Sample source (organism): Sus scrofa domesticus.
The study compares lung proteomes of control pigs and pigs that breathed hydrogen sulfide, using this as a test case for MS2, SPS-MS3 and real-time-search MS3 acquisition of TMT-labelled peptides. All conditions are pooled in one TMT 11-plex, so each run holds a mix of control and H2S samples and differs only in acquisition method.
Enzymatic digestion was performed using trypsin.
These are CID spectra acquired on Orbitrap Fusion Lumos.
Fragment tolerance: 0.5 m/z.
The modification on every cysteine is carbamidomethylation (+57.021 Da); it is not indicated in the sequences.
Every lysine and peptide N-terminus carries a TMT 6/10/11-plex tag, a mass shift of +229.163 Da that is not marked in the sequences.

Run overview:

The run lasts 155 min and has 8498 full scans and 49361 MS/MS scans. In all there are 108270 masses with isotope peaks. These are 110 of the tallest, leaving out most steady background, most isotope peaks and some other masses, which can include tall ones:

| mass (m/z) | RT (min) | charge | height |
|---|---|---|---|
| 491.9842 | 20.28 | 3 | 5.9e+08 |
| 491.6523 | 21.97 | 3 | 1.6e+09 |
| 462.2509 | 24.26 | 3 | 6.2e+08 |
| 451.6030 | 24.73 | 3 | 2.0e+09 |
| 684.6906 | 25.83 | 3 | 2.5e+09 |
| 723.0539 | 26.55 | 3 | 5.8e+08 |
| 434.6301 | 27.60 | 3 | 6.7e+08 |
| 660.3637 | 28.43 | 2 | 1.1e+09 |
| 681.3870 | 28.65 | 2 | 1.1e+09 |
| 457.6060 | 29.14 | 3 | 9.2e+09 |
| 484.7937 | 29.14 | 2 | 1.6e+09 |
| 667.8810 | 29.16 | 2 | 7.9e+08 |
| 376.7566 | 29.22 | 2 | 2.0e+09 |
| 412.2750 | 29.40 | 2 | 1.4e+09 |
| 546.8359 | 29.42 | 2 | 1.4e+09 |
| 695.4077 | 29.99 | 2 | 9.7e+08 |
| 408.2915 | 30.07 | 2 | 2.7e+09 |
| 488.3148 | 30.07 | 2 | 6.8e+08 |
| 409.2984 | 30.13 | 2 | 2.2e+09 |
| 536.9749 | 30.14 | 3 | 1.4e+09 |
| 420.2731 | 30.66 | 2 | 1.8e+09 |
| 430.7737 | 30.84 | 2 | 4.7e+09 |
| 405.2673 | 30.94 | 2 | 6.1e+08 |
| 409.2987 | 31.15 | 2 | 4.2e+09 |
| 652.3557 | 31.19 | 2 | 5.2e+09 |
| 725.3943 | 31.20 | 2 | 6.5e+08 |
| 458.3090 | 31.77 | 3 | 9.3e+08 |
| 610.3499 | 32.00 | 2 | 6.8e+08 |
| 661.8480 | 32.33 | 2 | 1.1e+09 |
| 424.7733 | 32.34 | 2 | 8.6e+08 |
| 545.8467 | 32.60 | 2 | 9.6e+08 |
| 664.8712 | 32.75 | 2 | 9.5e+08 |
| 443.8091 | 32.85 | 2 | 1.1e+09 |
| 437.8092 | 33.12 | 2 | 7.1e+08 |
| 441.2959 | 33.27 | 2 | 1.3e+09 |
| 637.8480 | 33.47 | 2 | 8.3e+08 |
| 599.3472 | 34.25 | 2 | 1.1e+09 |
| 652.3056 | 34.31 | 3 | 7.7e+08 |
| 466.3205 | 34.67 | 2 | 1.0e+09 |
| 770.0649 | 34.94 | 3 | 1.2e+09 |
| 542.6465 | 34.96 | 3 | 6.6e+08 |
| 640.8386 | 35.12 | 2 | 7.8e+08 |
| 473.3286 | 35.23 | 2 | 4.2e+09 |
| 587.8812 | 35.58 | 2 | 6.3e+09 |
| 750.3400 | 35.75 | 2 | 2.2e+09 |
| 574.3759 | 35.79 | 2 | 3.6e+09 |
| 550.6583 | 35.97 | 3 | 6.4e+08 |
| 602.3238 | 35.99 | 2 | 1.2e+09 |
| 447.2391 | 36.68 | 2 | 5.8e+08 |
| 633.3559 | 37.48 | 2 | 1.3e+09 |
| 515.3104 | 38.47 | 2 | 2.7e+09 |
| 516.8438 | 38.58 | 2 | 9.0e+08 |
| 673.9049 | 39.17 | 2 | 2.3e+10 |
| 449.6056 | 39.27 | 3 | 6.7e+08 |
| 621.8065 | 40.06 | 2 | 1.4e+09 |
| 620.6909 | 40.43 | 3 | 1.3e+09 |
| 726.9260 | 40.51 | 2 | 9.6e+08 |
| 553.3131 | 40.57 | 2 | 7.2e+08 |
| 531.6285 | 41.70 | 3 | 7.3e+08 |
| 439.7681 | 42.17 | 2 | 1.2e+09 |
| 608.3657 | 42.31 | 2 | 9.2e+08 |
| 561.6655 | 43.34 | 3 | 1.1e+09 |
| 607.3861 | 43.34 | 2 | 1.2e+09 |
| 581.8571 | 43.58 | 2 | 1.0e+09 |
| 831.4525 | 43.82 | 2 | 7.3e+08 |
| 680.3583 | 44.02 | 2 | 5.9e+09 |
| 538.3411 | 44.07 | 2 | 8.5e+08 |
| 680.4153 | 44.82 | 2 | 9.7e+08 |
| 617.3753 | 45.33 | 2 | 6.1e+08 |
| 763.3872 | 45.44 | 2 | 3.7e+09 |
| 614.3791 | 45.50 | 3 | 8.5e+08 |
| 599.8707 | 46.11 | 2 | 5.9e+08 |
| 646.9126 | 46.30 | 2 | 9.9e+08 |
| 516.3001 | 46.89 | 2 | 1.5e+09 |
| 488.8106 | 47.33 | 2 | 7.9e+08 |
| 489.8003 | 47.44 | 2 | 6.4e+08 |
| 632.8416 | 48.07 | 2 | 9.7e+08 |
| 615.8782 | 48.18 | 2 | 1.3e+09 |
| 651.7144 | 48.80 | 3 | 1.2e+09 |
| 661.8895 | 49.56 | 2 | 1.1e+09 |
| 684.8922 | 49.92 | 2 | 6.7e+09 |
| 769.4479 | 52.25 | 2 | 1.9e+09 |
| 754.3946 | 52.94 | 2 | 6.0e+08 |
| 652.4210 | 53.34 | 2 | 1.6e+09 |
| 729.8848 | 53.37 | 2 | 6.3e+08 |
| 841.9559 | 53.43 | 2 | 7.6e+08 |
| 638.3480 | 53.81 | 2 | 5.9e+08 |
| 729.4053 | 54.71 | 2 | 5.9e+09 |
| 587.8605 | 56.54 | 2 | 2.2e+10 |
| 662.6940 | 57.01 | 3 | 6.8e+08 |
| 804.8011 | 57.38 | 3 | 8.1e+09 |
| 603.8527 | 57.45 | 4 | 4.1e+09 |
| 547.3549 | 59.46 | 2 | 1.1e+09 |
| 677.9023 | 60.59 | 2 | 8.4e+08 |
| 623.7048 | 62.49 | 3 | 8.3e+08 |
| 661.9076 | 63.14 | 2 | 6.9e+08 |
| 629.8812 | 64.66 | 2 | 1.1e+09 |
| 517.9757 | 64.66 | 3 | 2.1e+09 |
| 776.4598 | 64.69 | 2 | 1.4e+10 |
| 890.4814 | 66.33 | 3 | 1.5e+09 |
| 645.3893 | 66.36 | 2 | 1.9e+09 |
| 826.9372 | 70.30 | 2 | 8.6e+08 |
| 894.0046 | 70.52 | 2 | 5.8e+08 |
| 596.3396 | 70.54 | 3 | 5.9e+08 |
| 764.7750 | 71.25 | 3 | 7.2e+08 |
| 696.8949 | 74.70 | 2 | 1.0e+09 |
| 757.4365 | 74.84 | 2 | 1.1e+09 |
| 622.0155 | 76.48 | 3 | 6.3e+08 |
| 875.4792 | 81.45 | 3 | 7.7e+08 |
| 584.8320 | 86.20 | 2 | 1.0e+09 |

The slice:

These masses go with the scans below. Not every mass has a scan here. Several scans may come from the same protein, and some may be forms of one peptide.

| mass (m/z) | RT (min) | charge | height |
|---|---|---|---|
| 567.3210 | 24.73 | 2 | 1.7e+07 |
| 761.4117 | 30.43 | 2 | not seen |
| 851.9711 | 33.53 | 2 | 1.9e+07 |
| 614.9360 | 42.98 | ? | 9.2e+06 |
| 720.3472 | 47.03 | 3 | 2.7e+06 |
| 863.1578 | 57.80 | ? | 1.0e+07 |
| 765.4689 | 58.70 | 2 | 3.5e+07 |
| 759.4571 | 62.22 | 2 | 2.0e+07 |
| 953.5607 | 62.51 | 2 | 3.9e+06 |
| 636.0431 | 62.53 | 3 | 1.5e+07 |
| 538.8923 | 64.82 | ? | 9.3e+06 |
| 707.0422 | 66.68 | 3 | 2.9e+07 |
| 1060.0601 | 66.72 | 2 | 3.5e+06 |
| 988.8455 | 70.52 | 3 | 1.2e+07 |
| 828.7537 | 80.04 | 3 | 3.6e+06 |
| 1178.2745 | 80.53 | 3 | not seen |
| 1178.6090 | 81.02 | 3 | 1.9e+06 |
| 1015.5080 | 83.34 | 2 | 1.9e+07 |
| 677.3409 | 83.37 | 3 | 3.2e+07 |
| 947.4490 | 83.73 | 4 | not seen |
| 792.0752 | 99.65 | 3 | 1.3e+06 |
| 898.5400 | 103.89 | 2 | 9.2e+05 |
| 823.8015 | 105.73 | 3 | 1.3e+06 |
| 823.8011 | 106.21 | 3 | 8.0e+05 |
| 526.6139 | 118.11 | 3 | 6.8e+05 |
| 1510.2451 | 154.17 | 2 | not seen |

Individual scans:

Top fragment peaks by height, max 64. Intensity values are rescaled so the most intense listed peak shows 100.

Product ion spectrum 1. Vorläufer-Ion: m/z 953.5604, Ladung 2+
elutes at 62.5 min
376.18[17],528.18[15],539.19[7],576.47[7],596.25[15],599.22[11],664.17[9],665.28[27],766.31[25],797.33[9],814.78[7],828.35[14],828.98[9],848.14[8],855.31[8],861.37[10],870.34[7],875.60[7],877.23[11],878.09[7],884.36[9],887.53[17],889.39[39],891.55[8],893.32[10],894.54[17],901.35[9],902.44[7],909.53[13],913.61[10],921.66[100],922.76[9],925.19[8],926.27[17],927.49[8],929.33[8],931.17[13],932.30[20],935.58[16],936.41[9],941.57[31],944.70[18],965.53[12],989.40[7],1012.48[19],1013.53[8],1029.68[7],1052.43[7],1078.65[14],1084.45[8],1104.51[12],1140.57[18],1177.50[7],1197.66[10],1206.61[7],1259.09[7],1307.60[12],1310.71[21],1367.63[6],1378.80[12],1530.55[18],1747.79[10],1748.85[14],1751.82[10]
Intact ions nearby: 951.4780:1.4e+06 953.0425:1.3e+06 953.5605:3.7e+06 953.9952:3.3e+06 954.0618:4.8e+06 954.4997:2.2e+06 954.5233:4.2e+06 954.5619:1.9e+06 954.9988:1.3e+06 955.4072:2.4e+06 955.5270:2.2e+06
First choice: GLQATQLAQGLGYK (confidence 99%)
From: Rhodanese domain-containing protein (A0A8D0NGJ4)
Fragment matches:
- y1, 376.18
- y2, 539.19
- y3, 596.25
- y5, 766.31
- y6, 894.54
- y7, 965.53
- y8, 1078.65
- y9, 1206.61
- y10, 1307.60
- y11, 1378.80
- b3, 528.18
- b4, 599.22
- b6, 828.35
- b7, 941.57
- b8, 1012.48
- b9, 1140.57
- b10, 1197.66
- b11, 1310.71
- b12, 1367.63
- b13, 1530.55
- precursor-H2O^2, 944.70
- b8 iso1, 1013.53

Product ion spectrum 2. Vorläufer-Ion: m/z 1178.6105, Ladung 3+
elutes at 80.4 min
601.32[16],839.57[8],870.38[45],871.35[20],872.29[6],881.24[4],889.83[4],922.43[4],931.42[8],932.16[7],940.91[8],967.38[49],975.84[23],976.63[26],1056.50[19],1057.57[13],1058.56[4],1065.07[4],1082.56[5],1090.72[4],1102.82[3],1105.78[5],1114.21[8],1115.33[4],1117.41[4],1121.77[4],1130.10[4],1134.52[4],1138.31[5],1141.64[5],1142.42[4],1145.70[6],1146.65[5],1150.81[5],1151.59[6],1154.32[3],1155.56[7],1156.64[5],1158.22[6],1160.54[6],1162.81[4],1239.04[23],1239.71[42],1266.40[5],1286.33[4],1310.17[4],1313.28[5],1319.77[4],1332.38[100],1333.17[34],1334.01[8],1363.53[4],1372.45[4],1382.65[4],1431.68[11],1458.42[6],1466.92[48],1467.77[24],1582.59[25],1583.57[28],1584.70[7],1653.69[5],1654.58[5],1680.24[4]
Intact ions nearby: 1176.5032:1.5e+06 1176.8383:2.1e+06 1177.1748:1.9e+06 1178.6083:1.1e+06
First choice: HSAPSLLEAALTQETTAPDSQVWPTAPDITR selected as M+1 (confidence 90%)
From: Enhancer of mRNA-decapping protein 4 (EDC4, A0A8D0QA91)
Fragment matches:
- y5, 601.32
- y8, 870.38
- y9, 1056.50
- y10, 1155.56
- y14, 1582.59
- y15, 1653.69
- y30^2, 1583.57
- b11, 1319.77
- b15^2, 889.83
- b17^2, 975.84
- b22^2, 1239.04
- b23^2, 1332.38
- b25^2, 1431.68
- b26^2, 1466.92
- b17-H2O^2 or b17-NH3^2, 967.38
- y8 iso1, 871.35
- y9 iso1, 1057.57
- y10 iso1, 1156.64
- y15 iso1, 1654.58

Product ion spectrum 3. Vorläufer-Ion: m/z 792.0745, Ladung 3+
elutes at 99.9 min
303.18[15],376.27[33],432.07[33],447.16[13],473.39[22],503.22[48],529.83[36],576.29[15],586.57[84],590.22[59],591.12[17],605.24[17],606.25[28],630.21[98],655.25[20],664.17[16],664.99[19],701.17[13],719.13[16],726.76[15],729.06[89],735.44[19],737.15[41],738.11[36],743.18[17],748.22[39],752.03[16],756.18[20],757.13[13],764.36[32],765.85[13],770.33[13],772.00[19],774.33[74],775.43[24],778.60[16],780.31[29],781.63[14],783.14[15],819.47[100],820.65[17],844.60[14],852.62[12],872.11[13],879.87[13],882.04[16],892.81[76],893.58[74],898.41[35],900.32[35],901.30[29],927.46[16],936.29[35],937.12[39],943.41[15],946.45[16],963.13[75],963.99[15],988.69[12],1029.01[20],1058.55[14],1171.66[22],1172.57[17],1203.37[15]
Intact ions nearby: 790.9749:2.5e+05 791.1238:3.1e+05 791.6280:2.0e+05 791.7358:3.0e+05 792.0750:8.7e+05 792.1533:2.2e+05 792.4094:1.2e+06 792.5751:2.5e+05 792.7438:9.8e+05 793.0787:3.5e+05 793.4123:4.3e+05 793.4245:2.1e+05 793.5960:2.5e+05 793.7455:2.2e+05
First choice: TVTVWELISSEYFSAEQR (confidence 99%)
From: Plectin (PLEC, A0A287A8C7)
Fragment matches:
- y3, 432.07
- y5, 590.22
- y6, 737.15
- y7, 900.32
- y10, 1203.37
- y13^2, 780.31
- b7, 1058.55
- b8, 1171.66
- b12^2, 819.47
- b13^2, 892.81
- b14^2, 936.29
- b11-H2O^2, 729.06
- b15-H2O^2, 963.13
- y2 or a1, 303.18
- y4 or a3, 503.22
- b4 or b9^2, 630.21
- b6-H2O or b14-H2O^2, 927.46
- y5 iso1, 591.12
- b8 iso1, 1172.57

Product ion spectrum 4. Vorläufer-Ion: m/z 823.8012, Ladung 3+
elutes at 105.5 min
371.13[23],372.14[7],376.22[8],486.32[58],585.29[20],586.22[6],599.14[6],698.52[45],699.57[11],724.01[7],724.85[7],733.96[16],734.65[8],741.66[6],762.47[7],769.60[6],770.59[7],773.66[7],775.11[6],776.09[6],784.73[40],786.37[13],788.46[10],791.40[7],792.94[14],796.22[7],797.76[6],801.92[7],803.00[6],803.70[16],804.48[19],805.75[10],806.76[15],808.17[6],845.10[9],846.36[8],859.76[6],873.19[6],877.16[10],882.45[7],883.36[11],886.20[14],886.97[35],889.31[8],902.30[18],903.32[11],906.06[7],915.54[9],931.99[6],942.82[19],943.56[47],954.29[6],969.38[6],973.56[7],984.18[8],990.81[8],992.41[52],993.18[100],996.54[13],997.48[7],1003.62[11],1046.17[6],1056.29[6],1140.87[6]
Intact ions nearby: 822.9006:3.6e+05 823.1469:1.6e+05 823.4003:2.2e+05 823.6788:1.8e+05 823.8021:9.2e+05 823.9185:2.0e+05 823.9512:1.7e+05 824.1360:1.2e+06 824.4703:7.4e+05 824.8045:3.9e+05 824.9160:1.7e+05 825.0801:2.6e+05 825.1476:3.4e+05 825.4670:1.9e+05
First choice: PSTAALLLEAQAATGFLVDPVR (confidence 99%)
From: Plectin (PLEC, A0A287A8C7)
Fragment matches:
- y3, 371.13
- y4, 486.32
- y5, 585.29
- y8, 902.30
- y9, 1003.62
- b6, 770.59
- b7, 883.36
- b8, 996.54
- b13^2, 733.96
- b14^2, 784.73
- b16^2, 886.97
- b18^2, 992.41
- b12^2 or y6, 698.52
- y18^2 or b17^2, 942.82
- y3 iso1, 372.14
- y8 iso1, 903.32
- b8 iso1, 997.48

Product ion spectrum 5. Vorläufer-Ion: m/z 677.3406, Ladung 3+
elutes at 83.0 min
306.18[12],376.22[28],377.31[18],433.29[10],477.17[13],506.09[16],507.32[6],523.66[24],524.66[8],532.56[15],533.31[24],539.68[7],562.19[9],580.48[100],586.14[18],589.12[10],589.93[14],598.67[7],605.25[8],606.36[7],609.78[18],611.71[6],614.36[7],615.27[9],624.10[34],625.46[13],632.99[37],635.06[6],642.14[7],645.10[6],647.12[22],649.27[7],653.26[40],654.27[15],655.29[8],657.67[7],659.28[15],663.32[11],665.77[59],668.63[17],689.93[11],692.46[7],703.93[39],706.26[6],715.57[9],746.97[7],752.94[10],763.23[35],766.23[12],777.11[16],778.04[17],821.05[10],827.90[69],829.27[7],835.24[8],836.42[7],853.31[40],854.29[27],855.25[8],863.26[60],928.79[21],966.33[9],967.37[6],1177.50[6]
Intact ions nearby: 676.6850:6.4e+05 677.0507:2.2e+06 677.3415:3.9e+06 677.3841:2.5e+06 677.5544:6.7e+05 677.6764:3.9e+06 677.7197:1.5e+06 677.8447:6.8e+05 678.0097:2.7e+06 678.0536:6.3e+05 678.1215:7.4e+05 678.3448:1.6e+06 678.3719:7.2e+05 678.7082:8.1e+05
First choice: DPYTEQTISLFEAMR (confidence 99%)
From: Plectin (PLEC, A0A287A8C7)
Fragment matches:
- y2, 306.18
- y4, 506.09
- y5, 653.26
- y6, 766.23
- y7, 853.31
- y8, 966.33
- y11^2, 663.32
- b3, 605.25
- b4, 706.26
- b5, 835.24
- b7^2, 532.56
- b8, 1177.50
- b9^2, 632.99
- b11^2, 763.23
- b12^2, 827.90
- b13^2, 863.26
- b14^2, 928.79
- b7-H2O^2, 523.66
- b8-H2O^2, 580.48
- b9-H2O^2, 624.10
- b8^2 or y10-H2O^2, 589.12
- y5 iso1, 654.27
- y7 iso1, 854.29
- y8 iso1, 967.37

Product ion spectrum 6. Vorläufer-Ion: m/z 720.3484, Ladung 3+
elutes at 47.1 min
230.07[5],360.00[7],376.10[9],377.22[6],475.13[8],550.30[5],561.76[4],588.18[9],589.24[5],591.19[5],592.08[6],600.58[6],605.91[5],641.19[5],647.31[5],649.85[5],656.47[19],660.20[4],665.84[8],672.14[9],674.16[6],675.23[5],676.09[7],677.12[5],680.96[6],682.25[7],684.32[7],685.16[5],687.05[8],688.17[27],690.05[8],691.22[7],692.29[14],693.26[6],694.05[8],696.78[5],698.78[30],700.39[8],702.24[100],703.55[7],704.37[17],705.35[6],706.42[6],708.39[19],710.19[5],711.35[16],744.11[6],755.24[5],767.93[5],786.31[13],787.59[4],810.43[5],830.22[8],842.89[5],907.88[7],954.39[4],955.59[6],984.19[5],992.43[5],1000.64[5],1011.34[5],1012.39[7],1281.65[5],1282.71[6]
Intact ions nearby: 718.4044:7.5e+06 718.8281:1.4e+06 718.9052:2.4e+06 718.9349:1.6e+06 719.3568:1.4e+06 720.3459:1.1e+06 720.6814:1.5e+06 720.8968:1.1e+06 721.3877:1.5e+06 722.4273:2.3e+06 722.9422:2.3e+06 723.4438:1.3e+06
First choice: TEPDPSQDTELELDGQR (confidence 90%)
From: Poly [ADP-ribose] polymerase (A0A8D1M8K1)
Fragment matches:
- y3, 360.00
- y4, 475.13
- y5, 588.18
- y7, 830.22
- y13^2, 744.11
- b4, 672.14
- b9^2, 600.58
- b12^2, 786.31
- b13^2, 842.89
- y5 iso1, 589.24

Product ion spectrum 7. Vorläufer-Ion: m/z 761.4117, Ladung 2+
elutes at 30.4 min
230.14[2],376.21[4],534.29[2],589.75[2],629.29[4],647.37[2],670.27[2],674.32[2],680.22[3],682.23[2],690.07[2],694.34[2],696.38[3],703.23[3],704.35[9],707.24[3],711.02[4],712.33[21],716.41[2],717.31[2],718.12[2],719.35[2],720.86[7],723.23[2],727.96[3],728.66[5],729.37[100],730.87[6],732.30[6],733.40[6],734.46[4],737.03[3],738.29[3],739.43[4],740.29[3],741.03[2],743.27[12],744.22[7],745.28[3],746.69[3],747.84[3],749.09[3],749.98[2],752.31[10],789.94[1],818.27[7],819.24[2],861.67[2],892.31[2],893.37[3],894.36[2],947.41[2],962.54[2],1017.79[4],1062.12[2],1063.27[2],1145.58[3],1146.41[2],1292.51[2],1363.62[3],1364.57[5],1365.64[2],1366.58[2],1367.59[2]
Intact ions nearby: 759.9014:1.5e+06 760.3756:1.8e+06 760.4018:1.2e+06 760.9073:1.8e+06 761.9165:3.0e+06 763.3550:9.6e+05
First choice: SEEQDGLSAK (confidence 90%)
From: Sulfate transporter (A0A4X1T6U1)
Fragment matches:
- y1, 376.21
- y3, 534.29
- y4, 647.37
- y5, 704.35
- b4, 703.23
- b5, 818.27
- y4-H2O, 629.29
- precursor-H2O^2, 752.31
- b5 iso1, 819.24

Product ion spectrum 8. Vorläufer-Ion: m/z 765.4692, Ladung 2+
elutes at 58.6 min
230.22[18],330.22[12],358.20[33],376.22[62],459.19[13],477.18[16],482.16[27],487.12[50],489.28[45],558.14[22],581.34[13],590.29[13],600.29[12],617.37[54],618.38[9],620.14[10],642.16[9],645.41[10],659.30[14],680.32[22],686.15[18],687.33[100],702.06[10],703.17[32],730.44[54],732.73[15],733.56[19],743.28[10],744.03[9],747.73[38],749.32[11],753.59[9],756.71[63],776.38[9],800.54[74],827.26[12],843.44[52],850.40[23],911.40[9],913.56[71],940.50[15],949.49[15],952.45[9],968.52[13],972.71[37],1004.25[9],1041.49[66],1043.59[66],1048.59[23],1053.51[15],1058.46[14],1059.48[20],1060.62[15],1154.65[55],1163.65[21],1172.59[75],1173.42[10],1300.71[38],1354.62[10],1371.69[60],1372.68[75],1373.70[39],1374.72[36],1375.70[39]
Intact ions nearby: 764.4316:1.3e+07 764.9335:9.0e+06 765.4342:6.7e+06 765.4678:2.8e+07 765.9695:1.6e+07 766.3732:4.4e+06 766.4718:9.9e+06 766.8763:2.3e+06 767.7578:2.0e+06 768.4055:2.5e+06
First choice: QEAELLQLK (confidence 99%)
From: Plectin (PLEC, A0A287A8C7)
Fragment matches:
- y1, 376.22
- y2, 489.28
- y3, 617.37
- y4, 730.44
- y5, 843.44
- y6, 972.71
- y7, 1043.59
- y8, 1172.59
- b1, 358.20
- b2, 487.12
- b3, 558.14
- b4, 687.33
- b6, 913.56
- b7, 1041.49
- b8, 1154.65
- y3-NH3, 600.29
- a1, 330.22
- a2, 459.19
- a4, 659.30
- precursor-H2O^2, 756.71
- y3 iso1, 618.38
- y8 iso1, 1173.42

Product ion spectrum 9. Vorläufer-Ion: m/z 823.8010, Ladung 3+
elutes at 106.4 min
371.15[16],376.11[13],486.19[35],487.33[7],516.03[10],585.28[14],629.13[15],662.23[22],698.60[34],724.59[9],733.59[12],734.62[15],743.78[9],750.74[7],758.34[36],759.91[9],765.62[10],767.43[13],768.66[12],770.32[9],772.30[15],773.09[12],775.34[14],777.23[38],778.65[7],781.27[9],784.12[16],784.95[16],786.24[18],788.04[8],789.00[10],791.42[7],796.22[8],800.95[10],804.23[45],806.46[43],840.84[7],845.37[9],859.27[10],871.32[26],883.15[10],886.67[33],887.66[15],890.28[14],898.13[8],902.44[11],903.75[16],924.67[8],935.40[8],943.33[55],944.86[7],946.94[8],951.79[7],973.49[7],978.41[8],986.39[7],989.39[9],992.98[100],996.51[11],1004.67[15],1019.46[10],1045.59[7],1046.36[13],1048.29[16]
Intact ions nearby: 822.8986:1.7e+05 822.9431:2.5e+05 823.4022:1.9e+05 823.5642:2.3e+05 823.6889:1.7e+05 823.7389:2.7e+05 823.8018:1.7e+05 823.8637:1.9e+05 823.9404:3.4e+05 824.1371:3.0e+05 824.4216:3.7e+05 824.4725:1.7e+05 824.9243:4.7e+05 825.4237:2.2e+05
The same precursor as scan 4. The peaks in common include that scan's b6, b8, b16^2, y3, y4, y5 and y8.
First choice: PSTAALLLEAQAATGFLVDPVR (confidence 90%)
From: Plectin (PLEC, A0A287A8C7)
Fragment matches:
- y3, 371.15
- y4, 486.19
- y5, 585.28
- y7, 845.37
- y8, 902.44
- b6, 770.32
- b8, 996.51
- b16^2, 886.67
- b17^2, 943.33
- b18^2, 992.98
- y9-NH3, 986.39
- b15-H2O^2, 804.23
- b12^2 or y6, 698.60

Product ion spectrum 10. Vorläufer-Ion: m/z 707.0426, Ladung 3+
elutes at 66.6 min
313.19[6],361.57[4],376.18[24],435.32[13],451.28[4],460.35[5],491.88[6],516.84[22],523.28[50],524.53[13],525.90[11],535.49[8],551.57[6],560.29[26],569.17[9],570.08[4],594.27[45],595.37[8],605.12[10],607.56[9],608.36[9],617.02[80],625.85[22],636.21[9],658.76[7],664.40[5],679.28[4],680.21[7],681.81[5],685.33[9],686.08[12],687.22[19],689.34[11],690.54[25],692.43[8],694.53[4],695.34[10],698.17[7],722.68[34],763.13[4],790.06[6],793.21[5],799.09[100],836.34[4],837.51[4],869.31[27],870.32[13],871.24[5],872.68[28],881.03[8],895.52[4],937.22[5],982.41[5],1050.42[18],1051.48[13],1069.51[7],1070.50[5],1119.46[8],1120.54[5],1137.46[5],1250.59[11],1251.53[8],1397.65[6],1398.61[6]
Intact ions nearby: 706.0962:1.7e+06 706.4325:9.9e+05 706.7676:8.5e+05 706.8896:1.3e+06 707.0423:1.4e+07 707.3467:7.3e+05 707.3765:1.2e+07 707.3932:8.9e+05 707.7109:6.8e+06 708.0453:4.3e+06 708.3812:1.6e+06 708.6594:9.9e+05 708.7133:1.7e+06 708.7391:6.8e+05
First choice: DPYSGSTISLFQAM[Oxidation]K (confidence 99%)
From: Plectin (PLEC, A0A287A8C7)
Fragment matches:
- y1, 376.18
- y2, 523.28
- y3, 594.27
- y4^2, 361.57
- y5, 869.31
- y5^2, 435.32
- y6, 982.41
- y6^2, 491.88
- y7, 1069.51
- y7^2, 535.49
- y10^2, 686.08
- b3, 605.12
- b6, 836.34
- b7, 937.22
- b8, 1050.42
- b8^2, 525.90
- b9, 1137.46
- b9^2, 569.17
- b10, 1250.59
- b10^2, 625.85
- b11, 1397.65
- b13^2, 799.09
- b14^2, 872.68
- b8-H2O^2, 516.84
- b9-H2O, 1119.46
- b9-H2O^2, 560.29
- b10-H2O^2, 617.02
- b11-H2O^2, 690.54
- y3 iso1, 595.37
- y5 iso1, 870.32
- b8 iso1, 1051.48
- y7 iso1, 1070.50
- b9-H2O iso1, 1120.54
- b10 iso1, 1251.53
- b11 iso1, 1398.61

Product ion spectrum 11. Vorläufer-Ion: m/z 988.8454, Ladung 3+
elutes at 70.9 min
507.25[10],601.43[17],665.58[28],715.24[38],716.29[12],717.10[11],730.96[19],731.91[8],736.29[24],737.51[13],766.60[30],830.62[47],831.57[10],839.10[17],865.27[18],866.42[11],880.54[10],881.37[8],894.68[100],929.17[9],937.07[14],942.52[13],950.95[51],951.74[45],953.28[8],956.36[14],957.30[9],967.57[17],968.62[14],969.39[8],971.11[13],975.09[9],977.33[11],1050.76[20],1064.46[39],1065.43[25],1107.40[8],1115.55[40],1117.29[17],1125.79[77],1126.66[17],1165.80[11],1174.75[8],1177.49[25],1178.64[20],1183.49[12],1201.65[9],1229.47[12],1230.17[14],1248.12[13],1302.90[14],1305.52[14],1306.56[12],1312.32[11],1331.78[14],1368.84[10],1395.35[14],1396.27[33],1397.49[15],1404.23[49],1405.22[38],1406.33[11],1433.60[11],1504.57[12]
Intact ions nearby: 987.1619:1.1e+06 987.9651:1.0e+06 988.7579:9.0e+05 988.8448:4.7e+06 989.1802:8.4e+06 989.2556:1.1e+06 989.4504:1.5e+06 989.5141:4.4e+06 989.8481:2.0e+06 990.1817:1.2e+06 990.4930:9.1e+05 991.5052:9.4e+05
First choice: LQEDKEQMAQQLAQETQGFQR (confidence 99%)
From: Plectin (PLEC, A0A287A8C7)
Fragment matches:
- y4, 507.25
- y6, 736.29
- y7, 865.27
- y9, 1064.46
- y10, 1177.49
- y11, 1305.52
- y12, 1433.60
- y13, 1504.57
- y17^2, 1125.79
- b4, 715.24
- b6, 1201.65
- b6^2, 601.43
- b7^2, 665.58
- b8^2, 730.96
- b9^2, 766.60
- b10^2, 830.62
- b11^2, 894.68
- b12^2, 950.95
- b14^2, 1050.76
- b15^2, 1115.55
- b16^2, 1165.80
- b17^2, 1229.47
- b19^2, 1331.78
- y18^2 or b6-H2O, 1183.49
- b4 iso1, 716.29
- y7 iso1, 866.42
- y9 iso1, 1065.43
- y10 iso1, 1178.64
- y11 iso1, 1306.56

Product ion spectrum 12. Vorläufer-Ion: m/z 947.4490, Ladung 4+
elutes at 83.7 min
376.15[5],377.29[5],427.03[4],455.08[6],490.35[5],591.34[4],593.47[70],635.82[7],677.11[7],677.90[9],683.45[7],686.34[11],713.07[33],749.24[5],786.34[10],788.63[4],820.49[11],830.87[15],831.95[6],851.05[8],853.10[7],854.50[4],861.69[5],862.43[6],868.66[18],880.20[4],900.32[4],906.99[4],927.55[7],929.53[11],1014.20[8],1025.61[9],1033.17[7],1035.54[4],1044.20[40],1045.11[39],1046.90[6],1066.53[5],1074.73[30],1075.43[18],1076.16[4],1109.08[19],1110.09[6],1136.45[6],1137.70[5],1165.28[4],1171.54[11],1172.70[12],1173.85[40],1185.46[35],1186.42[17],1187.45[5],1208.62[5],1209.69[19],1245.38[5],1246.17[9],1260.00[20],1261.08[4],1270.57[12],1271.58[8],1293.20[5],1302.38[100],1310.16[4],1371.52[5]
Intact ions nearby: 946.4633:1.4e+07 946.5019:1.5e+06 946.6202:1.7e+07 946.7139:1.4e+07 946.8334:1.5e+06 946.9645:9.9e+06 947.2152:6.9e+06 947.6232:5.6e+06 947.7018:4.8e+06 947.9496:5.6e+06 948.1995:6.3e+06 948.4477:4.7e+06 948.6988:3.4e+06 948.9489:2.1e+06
First choice: LGLGIDEDEVTAEEPSAAVPDEIPPLEGDEDASR with a sodium ion in place of a proton (+21.982 Da) (unlocalised) (confidence 40%) or none of these (confidence 60%)
From: a variant or close relative of Heat shock protein HSP 90-alpha (HSP90AA1, O02705), if the peptide is right
Fragment matches:
- y7, 749.24
- y11, 1185.46
- y11^2, 593.47
- y20^2, 1044.20
- y23^2, 1208.62
- b5, 683.45
- b7, 927.55
- b9, 1171.54
- b10, 1270.57
- b11, 1371.52
- b11^2, 686.34
- b13^2, 786.34
- b14^2, 851.05
- b18^2, 1014.20
- y11 iso1, 1186.42
- b10 iso1, 1271.58

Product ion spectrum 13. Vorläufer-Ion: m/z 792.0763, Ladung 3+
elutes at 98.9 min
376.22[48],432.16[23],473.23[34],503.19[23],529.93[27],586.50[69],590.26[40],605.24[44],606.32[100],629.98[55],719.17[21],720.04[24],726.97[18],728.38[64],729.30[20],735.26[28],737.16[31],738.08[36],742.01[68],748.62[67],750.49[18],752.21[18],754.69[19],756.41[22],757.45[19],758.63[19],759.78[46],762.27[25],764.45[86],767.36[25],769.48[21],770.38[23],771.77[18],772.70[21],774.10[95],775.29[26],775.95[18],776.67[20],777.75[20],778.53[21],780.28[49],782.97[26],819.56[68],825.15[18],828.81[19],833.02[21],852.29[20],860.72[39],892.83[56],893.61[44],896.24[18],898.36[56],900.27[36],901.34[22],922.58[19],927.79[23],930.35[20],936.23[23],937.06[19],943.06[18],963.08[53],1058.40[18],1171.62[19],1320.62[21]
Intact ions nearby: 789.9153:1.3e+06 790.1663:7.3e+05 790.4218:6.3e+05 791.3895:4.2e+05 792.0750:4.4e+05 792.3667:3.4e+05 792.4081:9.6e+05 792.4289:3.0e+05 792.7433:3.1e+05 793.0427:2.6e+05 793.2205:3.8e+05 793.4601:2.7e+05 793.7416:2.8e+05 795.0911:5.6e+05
Same precursor as scan 3. The peaks in common include that scan's b12^2, b13^2, b14^2, y3, y5, y6, y7 and y13^2.
First choice: TVTVWELISSEYFSAEQR (confidence 90%)
From: Plectin (PLEC, A0A287A8C7)
Fragment matches:
- y3, 432.16
- y5, 590.26
- y6, 737.16
- y7, 900.27
- y13^2, 780.28
- y15^2, 922.58
- b7, 1058.40
- b8, 1171.62
- b9^2, 629.98
- b11^2, 738.08
- b12^2, 819.56
- b13^2, 892.83
- b14^2, 936.23
- y6-H2O, 719.17
- b15-H2O^2, 963.08
- y4 or a3, 503.19
- y7 iso1, 901.34

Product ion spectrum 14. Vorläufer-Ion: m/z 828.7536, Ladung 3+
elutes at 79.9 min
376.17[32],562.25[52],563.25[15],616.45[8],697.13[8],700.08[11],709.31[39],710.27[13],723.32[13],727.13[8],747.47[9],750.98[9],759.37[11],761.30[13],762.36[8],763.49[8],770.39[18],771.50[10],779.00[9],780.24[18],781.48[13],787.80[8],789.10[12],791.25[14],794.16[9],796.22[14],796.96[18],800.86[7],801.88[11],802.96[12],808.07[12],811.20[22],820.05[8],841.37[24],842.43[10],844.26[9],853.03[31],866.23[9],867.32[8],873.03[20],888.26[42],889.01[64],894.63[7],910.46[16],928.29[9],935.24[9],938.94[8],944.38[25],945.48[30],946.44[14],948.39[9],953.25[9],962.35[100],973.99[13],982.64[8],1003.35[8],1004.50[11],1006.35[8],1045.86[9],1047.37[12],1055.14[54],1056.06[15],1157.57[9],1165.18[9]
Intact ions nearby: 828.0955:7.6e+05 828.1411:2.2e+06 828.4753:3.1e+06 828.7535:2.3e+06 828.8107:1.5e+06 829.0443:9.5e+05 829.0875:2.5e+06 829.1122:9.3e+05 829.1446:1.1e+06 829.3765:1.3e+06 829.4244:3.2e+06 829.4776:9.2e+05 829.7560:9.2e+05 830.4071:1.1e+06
First choice: EQGLLASCSDDGELAFWK (confidence 90%)
From: Probable cytosolic iron-sulfur protein assembly protein CIAO1 (CIAO1, A0A8D1EAG5)
Fragment matches:
- y1, 376.17
- y2, 562.25
- y3, 709.31
- y4, 780.24
- y11^2, 779.00
- b5, 770.39
- b6, 841.37
- b13^2, 796.22
- b14^2, 853.03
- b15^2, 888.26
- b16^2, 962.35
- b17^2, 1055.14
- y6-H2O, 1004.50
- b7-H2O, 910.46
- b17-H2O^2, 1045.86
- y2 iso1, 563.25
- y3 iso1, 710.27
- b5 iso1, 771.50
- b6 iso1, 842.43

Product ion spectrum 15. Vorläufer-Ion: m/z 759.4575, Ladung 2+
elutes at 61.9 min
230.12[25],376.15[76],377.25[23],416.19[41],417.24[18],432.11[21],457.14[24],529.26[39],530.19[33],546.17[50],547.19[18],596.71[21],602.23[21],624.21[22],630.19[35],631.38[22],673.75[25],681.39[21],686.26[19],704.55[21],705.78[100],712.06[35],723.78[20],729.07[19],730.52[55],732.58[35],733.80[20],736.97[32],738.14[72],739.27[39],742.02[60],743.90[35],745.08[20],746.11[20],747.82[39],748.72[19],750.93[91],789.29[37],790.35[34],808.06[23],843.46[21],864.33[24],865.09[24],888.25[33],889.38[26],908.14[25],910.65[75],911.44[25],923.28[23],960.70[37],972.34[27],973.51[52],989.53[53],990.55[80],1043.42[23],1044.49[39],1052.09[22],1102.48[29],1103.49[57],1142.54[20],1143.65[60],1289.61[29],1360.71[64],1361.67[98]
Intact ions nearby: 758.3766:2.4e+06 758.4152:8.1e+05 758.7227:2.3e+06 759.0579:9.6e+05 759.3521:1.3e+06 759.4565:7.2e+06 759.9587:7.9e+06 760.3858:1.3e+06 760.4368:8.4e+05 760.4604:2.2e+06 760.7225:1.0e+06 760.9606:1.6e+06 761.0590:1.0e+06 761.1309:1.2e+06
First choice: WLTVNEAVK (confidence 99%)
From: Plectin (PLEC, A0A287A8C7)
Fragment matches:
- y1, 376.15
- y3, 546.17
- y5, 789.29
- y6, 888.25
- y7, 989.53
- y8, 1102.48
- b1, 416.19
- b2, 529.26
- b3, 630.19
- b5, 843.46
- b6, 972.34
- b7, 1043.42
- b8, 1142.54
- y2-H2O, 457.14
- a3, 602.23
- y1 iso1, 377.25
- y3 iso1, 547.19

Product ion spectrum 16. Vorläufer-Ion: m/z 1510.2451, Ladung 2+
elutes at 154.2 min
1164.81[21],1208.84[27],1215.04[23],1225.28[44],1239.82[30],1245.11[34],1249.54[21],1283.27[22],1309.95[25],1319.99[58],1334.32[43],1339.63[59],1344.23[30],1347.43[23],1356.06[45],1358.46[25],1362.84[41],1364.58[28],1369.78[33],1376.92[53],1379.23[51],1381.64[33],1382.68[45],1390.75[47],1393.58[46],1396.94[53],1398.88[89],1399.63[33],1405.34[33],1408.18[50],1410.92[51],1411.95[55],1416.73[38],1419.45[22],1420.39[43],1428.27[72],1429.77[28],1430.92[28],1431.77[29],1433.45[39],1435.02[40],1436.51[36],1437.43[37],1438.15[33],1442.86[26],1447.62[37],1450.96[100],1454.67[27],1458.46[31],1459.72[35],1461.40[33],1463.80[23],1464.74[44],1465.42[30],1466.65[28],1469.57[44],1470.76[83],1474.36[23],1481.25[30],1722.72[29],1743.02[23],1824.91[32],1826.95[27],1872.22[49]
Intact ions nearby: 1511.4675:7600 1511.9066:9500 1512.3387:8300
First choice: not identified

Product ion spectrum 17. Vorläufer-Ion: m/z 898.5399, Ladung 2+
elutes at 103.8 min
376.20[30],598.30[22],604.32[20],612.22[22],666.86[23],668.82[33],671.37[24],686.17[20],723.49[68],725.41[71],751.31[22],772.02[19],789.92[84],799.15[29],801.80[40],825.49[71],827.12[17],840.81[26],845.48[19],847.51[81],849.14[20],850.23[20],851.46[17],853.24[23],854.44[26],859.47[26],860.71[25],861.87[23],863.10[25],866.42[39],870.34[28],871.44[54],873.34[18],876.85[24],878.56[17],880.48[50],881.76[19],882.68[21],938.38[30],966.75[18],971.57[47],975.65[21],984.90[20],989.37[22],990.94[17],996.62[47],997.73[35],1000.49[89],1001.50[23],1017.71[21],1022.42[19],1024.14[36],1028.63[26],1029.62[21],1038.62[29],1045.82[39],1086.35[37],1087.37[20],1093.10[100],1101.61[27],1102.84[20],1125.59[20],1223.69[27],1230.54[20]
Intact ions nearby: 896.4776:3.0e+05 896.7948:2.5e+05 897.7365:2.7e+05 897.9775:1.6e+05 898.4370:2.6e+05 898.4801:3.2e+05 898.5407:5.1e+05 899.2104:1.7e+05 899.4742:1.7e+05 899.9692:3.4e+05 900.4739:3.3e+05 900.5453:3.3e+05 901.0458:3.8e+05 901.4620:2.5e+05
First choice: QLLSPGTALILLEAQ (confidence 99%)
From: Plectin (PLEC, A0A287A8C7)
Fragment matches:
- y6, 686.17
- y8, 870.34
- y9, 971.57
- y10, 1028.63
- y11, 1125.59
- b4, 671.37
- b6, 825.49
- b10, 1223.69
- b5-NH3, 751.31
- y10 iso1, 1029.62

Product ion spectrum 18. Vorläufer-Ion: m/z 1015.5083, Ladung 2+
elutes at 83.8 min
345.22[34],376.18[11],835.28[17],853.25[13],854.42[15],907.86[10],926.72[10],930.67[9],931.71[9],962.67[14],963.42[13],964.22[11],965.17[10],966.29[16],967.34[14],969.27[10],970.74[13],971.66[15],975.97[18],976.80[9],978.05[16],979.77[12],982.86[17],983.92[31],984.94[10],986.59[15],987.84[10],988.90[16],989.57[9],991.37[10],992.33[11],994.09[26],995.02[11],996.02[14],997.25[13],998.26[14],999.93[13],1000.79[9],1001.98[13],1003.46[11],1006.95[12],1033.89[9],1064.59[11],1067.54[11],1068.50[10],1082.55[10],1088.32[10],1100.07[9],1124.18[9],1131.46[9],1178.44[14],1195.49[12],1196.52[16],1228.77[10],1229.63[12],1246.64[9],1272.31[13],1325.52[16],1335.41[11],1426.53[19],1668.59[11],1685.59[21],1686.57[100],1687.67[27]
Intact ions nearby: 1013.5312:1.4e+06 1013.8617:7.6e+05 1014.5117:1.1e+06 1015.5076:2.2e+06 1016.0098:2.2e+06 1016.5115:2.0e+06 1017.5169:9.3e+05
The same neutral mass as scan 5, in a different charge state. The peaks in common include scan 5's b5, y7 and y8.
First choice: DPYTEQTISLFEAMR (confidence 90%)
From: Plectin (PLEC, A0A287A8C7)
Fragment matches:
- y7, 853.25
- y8, 966.29
- y9, 1067.54
- y10, 1195.49
- y14, 1685.59
- b1, 345.22
- b5, 835.28
- b6, 963.42
- y10-NH3, 1178.44
- y14-NH3, 1668.59

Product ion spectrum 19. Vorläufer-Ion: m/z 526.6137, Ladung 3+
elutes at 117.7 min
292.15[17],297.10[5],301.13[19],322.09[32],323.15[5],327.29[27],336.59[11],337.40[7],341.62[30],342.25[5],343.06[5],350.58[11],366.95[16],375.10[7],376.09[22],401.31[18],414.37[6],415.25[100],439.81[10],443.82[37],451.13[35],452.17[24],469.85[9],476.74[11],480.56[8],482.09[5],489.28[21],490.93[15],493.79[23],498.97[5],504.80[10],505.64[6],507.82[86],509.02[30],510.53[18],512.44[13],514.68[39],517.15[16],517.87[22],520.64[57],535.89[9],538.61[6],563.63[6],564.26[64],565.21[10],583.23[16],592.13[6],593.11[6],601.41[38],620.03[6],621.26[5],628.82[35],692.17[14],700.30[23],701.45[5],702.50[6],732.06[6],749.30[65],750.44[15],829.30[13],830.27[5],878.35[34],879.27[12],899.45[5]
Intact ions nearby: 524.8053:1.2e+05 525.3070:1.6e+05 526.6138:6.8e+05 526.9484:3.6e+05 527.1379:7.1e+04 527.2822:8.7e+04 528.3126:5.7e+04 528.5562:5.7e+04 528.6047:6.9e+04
First choice: HFSVEGQLEFR (confidence 99%)
From: Heat shock protein HSP 90-alpha (HSP90AA1, O02705)
Fragment matches:
- y2, 322.09
- y3, 451.13
- y4, 564.26
- y5, 692.17
- y6, 749.30
- y6^2, 375.10
- y7, 878.35
- y7^2, 439.81
- y8^2, 489.28
- b3^2, 301.13
- b4, 700.30
- b4^2, 350.58
- b5, 829.30
- b5^2, 415.25
- b6^2, 443.82
- b7^2, 507.82
- b9^2, 628.82
- b10^2, 702.50
- b3-H2O, 583.23
- precursor-H2O^3, 520.64
- y4 iso1, 565.21
- b4 iso1, 701.45
- y6 iso1, 750.44
- b5 iso1, 830.27
- y7 iso1, 879.27

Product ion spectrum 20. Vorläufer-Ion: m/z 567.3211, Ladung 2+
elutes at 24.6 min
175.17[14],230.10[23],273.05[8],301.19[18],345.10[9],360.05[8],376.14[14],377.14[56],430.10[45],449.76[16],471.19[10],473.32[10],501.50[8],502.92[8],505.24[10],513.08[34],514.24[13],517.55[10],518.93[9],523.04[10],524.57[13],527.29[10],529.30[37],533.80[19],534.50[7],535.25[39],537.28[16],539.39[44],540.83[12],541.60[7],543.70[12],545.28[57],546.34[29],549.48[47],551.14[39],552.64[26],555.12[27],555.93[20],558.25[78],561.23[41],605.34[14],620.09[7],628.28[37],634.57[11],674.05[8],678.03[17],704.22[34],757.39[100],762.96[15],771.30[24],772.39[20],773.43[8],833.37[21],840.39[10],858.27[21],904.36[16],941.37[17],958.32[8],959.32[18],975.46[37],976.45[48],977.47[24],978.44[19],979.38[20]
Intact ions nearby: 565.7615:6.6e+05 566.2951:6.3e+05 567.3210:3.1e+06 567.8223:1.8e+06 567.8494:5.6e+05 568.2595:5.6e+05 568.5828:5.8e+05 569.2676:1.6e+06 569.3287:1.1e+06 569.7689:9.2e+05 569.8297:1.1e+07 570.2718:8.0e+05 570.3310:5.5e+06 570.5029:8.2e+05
First choice: AEVVETTR (confidence 99%)
From: Plectin (PLEC, A0A287A8C7)
Fragment matches:
- y1, 175.17
- y3, 377.14
- y5, 605.34
- y6, 704.22
- y7, 833.37
- b1, 301.19
- b2, 430.10
- b3, 529.30
- b4, 628.28
- b5, 757.39
- b6, 858.27
- b7, 959.32
- y3-NH3, 360.05
- b6-H2O, 840.39
- b7-H2O, 941.37
- a1, 273.05
- precursor-H2O^2, 558.25

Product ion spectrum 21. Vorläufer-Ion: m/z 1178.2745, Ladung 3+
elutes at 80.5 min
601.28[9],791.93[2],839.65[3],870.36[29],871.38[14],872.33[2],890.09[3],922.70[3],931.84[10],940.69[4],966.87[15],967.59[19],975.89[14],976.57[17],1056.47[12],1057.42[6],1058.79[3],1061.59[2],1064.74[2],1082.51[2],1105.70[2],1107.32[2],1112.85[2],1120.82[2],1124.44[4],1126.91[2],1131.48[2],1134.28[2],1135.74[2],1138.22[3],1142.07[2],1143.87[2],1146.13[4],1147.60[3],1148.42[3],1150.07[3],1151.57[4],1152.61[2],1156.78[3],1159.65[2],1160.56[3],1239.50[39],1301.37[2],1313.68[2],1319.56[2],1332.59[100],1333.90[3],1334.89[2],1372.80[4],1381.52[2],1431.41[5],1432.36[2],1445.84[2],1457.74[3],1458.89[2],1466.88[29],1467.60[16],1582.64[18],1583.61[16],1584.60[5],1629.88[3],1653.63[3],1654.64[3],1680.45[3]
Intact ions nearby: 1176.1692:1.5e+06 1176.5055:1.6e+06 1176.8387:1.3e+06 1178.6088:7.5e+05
First choice: HSAPSLLEAALTQETTAPDSQVWPTAPDITR (confidence 90%)
From: Enhancer of mRNA-decapping protein 4 (EDC4, A0A8D0QA91)
Fragment matches:
- y5, 601.28
- y8, 870.36
- y9, 1056.47
- y14, 1582.64
- y14^2, 791.93
- y15, 1653.63
- b9, 1135.74
- b11, 1319.56
- b15^2, 890.09
- b16^2, 940.69
- b17^2, 975.89
- b22^2, 1239.50
- b23^2, 1332.59
- b25^2, 1431.41
- b26^2, 1466.88
- y13-H2O, 1467.60
- b17-H2O^2, 966.87
- b16-H2O^2 or b16-NH3^2, 931.84
- y8 iso1, 871.38
- y9 iso1, 1057.42
- y14 iso1, 1583.61
- y15 iso1, 1654.64

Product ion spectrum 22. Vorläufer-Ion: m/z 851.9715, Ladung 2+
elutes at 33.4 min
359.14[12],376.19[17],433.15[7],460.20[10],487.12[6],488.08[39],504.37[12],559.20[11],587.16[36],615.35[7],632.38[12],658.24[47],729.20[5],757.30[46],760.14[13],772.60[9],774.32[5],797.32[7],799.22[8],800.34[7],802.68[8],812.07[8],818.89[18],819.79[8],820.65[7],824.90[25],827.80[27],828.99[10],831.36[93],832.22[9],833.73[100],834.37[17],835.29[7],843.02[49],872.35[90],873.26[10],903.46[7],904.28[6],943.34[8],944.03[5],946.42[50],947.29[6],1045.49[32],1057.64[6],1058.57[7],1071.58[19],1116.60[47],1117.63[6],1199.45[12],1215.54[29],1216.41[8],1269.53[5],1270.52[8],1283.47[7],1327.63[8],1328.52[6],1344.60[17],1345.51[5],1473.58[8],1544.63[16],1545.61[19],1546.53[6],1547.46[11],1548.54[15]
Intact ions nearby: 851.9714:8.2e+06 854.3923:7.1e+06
First choice: EEVAVDAQQQK (confidence 99%)
From: Plectin (PLEC, A0A287A8C7)
Fragment matches:
- y1, 376.19
- y2, 504.37
- y3, 632.38
- y5, 831.36
- y6, 946.42
- y7, 1045.49
- y8, 1116.60
- y9, 1215.54
- y10, 1344.60
- b1, 359.14
- b2, 488.08
- b3, 587.16
- b4, 658.24
- b5, 757.30
- b6, 872.35
- b7, 943.34
- b8, 1071.58
- b9, 1199.45
- y2-NH3, 487.12
- y3-NH3, 615.35
- a2, 460.20
- a3, 559.20
- precursor-H2O^2, 843.02
- y5 iso1, 832.22
- b6 iso1, 873.26
- y6 iso1, 947.29
- y8 iso1, 1117.63
- y9 iso1, 1216.41
- y10 iso1, 1345.51

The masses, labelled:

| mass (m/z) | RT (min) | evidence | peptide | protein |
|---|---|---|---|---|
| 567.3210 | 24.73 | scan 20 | AEVVETTR | PLEC |
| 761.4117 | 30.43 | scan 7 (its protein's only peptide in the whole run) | SEEQDGLSAK | Sulfate transporter (A0A4X1T6U1) (rests on one peptide) |
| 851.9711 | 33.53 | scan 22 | EEVAVDAQQQK | PLEC |
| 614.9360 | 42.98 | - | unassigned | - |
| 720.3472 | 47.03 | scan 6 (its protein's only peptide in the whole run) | TEPDPSQDTELELDGQR | Poly [ADP-ribose] polymerase (A0A8D1M8K1) (rests on one peptide) |
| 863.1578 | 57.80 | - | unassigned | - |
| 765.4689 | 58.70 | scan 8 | QEAELLQLK | PLEC |
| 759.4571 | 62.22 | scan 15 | WLTVNEAVK | PLEC |
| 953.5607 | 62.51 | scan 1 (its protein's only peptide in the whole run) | GLQATQLAQGLGYK | Rhodanese domain-containing protein (A0A8D0NGJ4) (rests on one peptide) |
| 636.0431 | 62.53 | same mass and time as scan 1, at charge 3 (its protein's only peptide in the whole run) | GLQATQLAQGLGYK | Rhodanese domain-containing protein (A0A8D0NGJ4) (rests on one peptide) |
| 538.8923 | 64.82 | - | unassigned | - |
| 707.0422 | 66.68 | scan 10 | DPYSGSTISLFQAM[Oxidation]K | PLEC |
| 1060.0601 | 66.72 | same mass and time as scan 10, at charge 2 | DPYSGSTISLFQAM[Oxidation]K | PLEC |
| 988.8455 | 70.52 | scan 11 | LQEDKEQMAQQLAQETQGFQR | PLEC |
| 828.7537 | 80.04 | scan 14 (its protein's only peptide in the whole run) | EQGLLASCSDDGELAFWK | CIAO1 (rests on one peptide) |
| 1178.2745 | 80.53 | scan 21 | HSAPSLLEAALTQETTAPDSQVWPTAPDITR | EDC4 |
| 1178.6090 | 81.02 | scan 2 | HSAPSLLEAALTQETTAPDSQVWPTAPDITR selected as M+1 | EDC4 |
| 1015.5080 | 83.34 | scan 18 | DPYTEQTISLFEAMR | PLEC |
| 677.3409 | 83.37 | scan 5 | DPYTEQTISLFEAMR | PLEC |
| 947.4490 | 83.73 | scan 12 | LGLGIDEDEVTAEEPSAAVPDEIPPLEGDEDASR with a sodium ion in place of a proton (+21.982 Da) (unlocalised) (only a guess) | a variant or close relative of HSP90AA1, if the peptide is right |
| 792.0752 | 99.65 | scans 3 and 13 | TVTVWELISSEYFSAEQR | PLEC |
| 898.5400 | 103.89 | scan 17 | QLLSPGTALILLEAQ | PLEC |
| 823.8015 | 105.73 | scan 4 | PSTAALLLEAQAATGFLVDPVR | PLEC |
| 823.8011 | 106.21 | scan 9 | PSTAALLLEAQAATGFLVDPVR | PLEC |
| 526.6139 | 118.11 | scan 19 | HFSVEGQLEFR | HSP90AA1 |
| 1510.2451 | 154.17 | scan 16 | unassigned | - |

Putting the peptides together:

- Scans 3, 4, 5, 8, 9, 10, 11, 13, 15, 17, 18, 20 and 22: 10 peptides of Plectin (PLEC, A0A287A8C7). These scans cover residues 2110-2120, 3051-3071, 3169-3177, 3424-3438, 3452-3460, 3955-3972, 4087-4108, 4143-4157, 4254-4261 and 4478-4492 of its 5252 residues.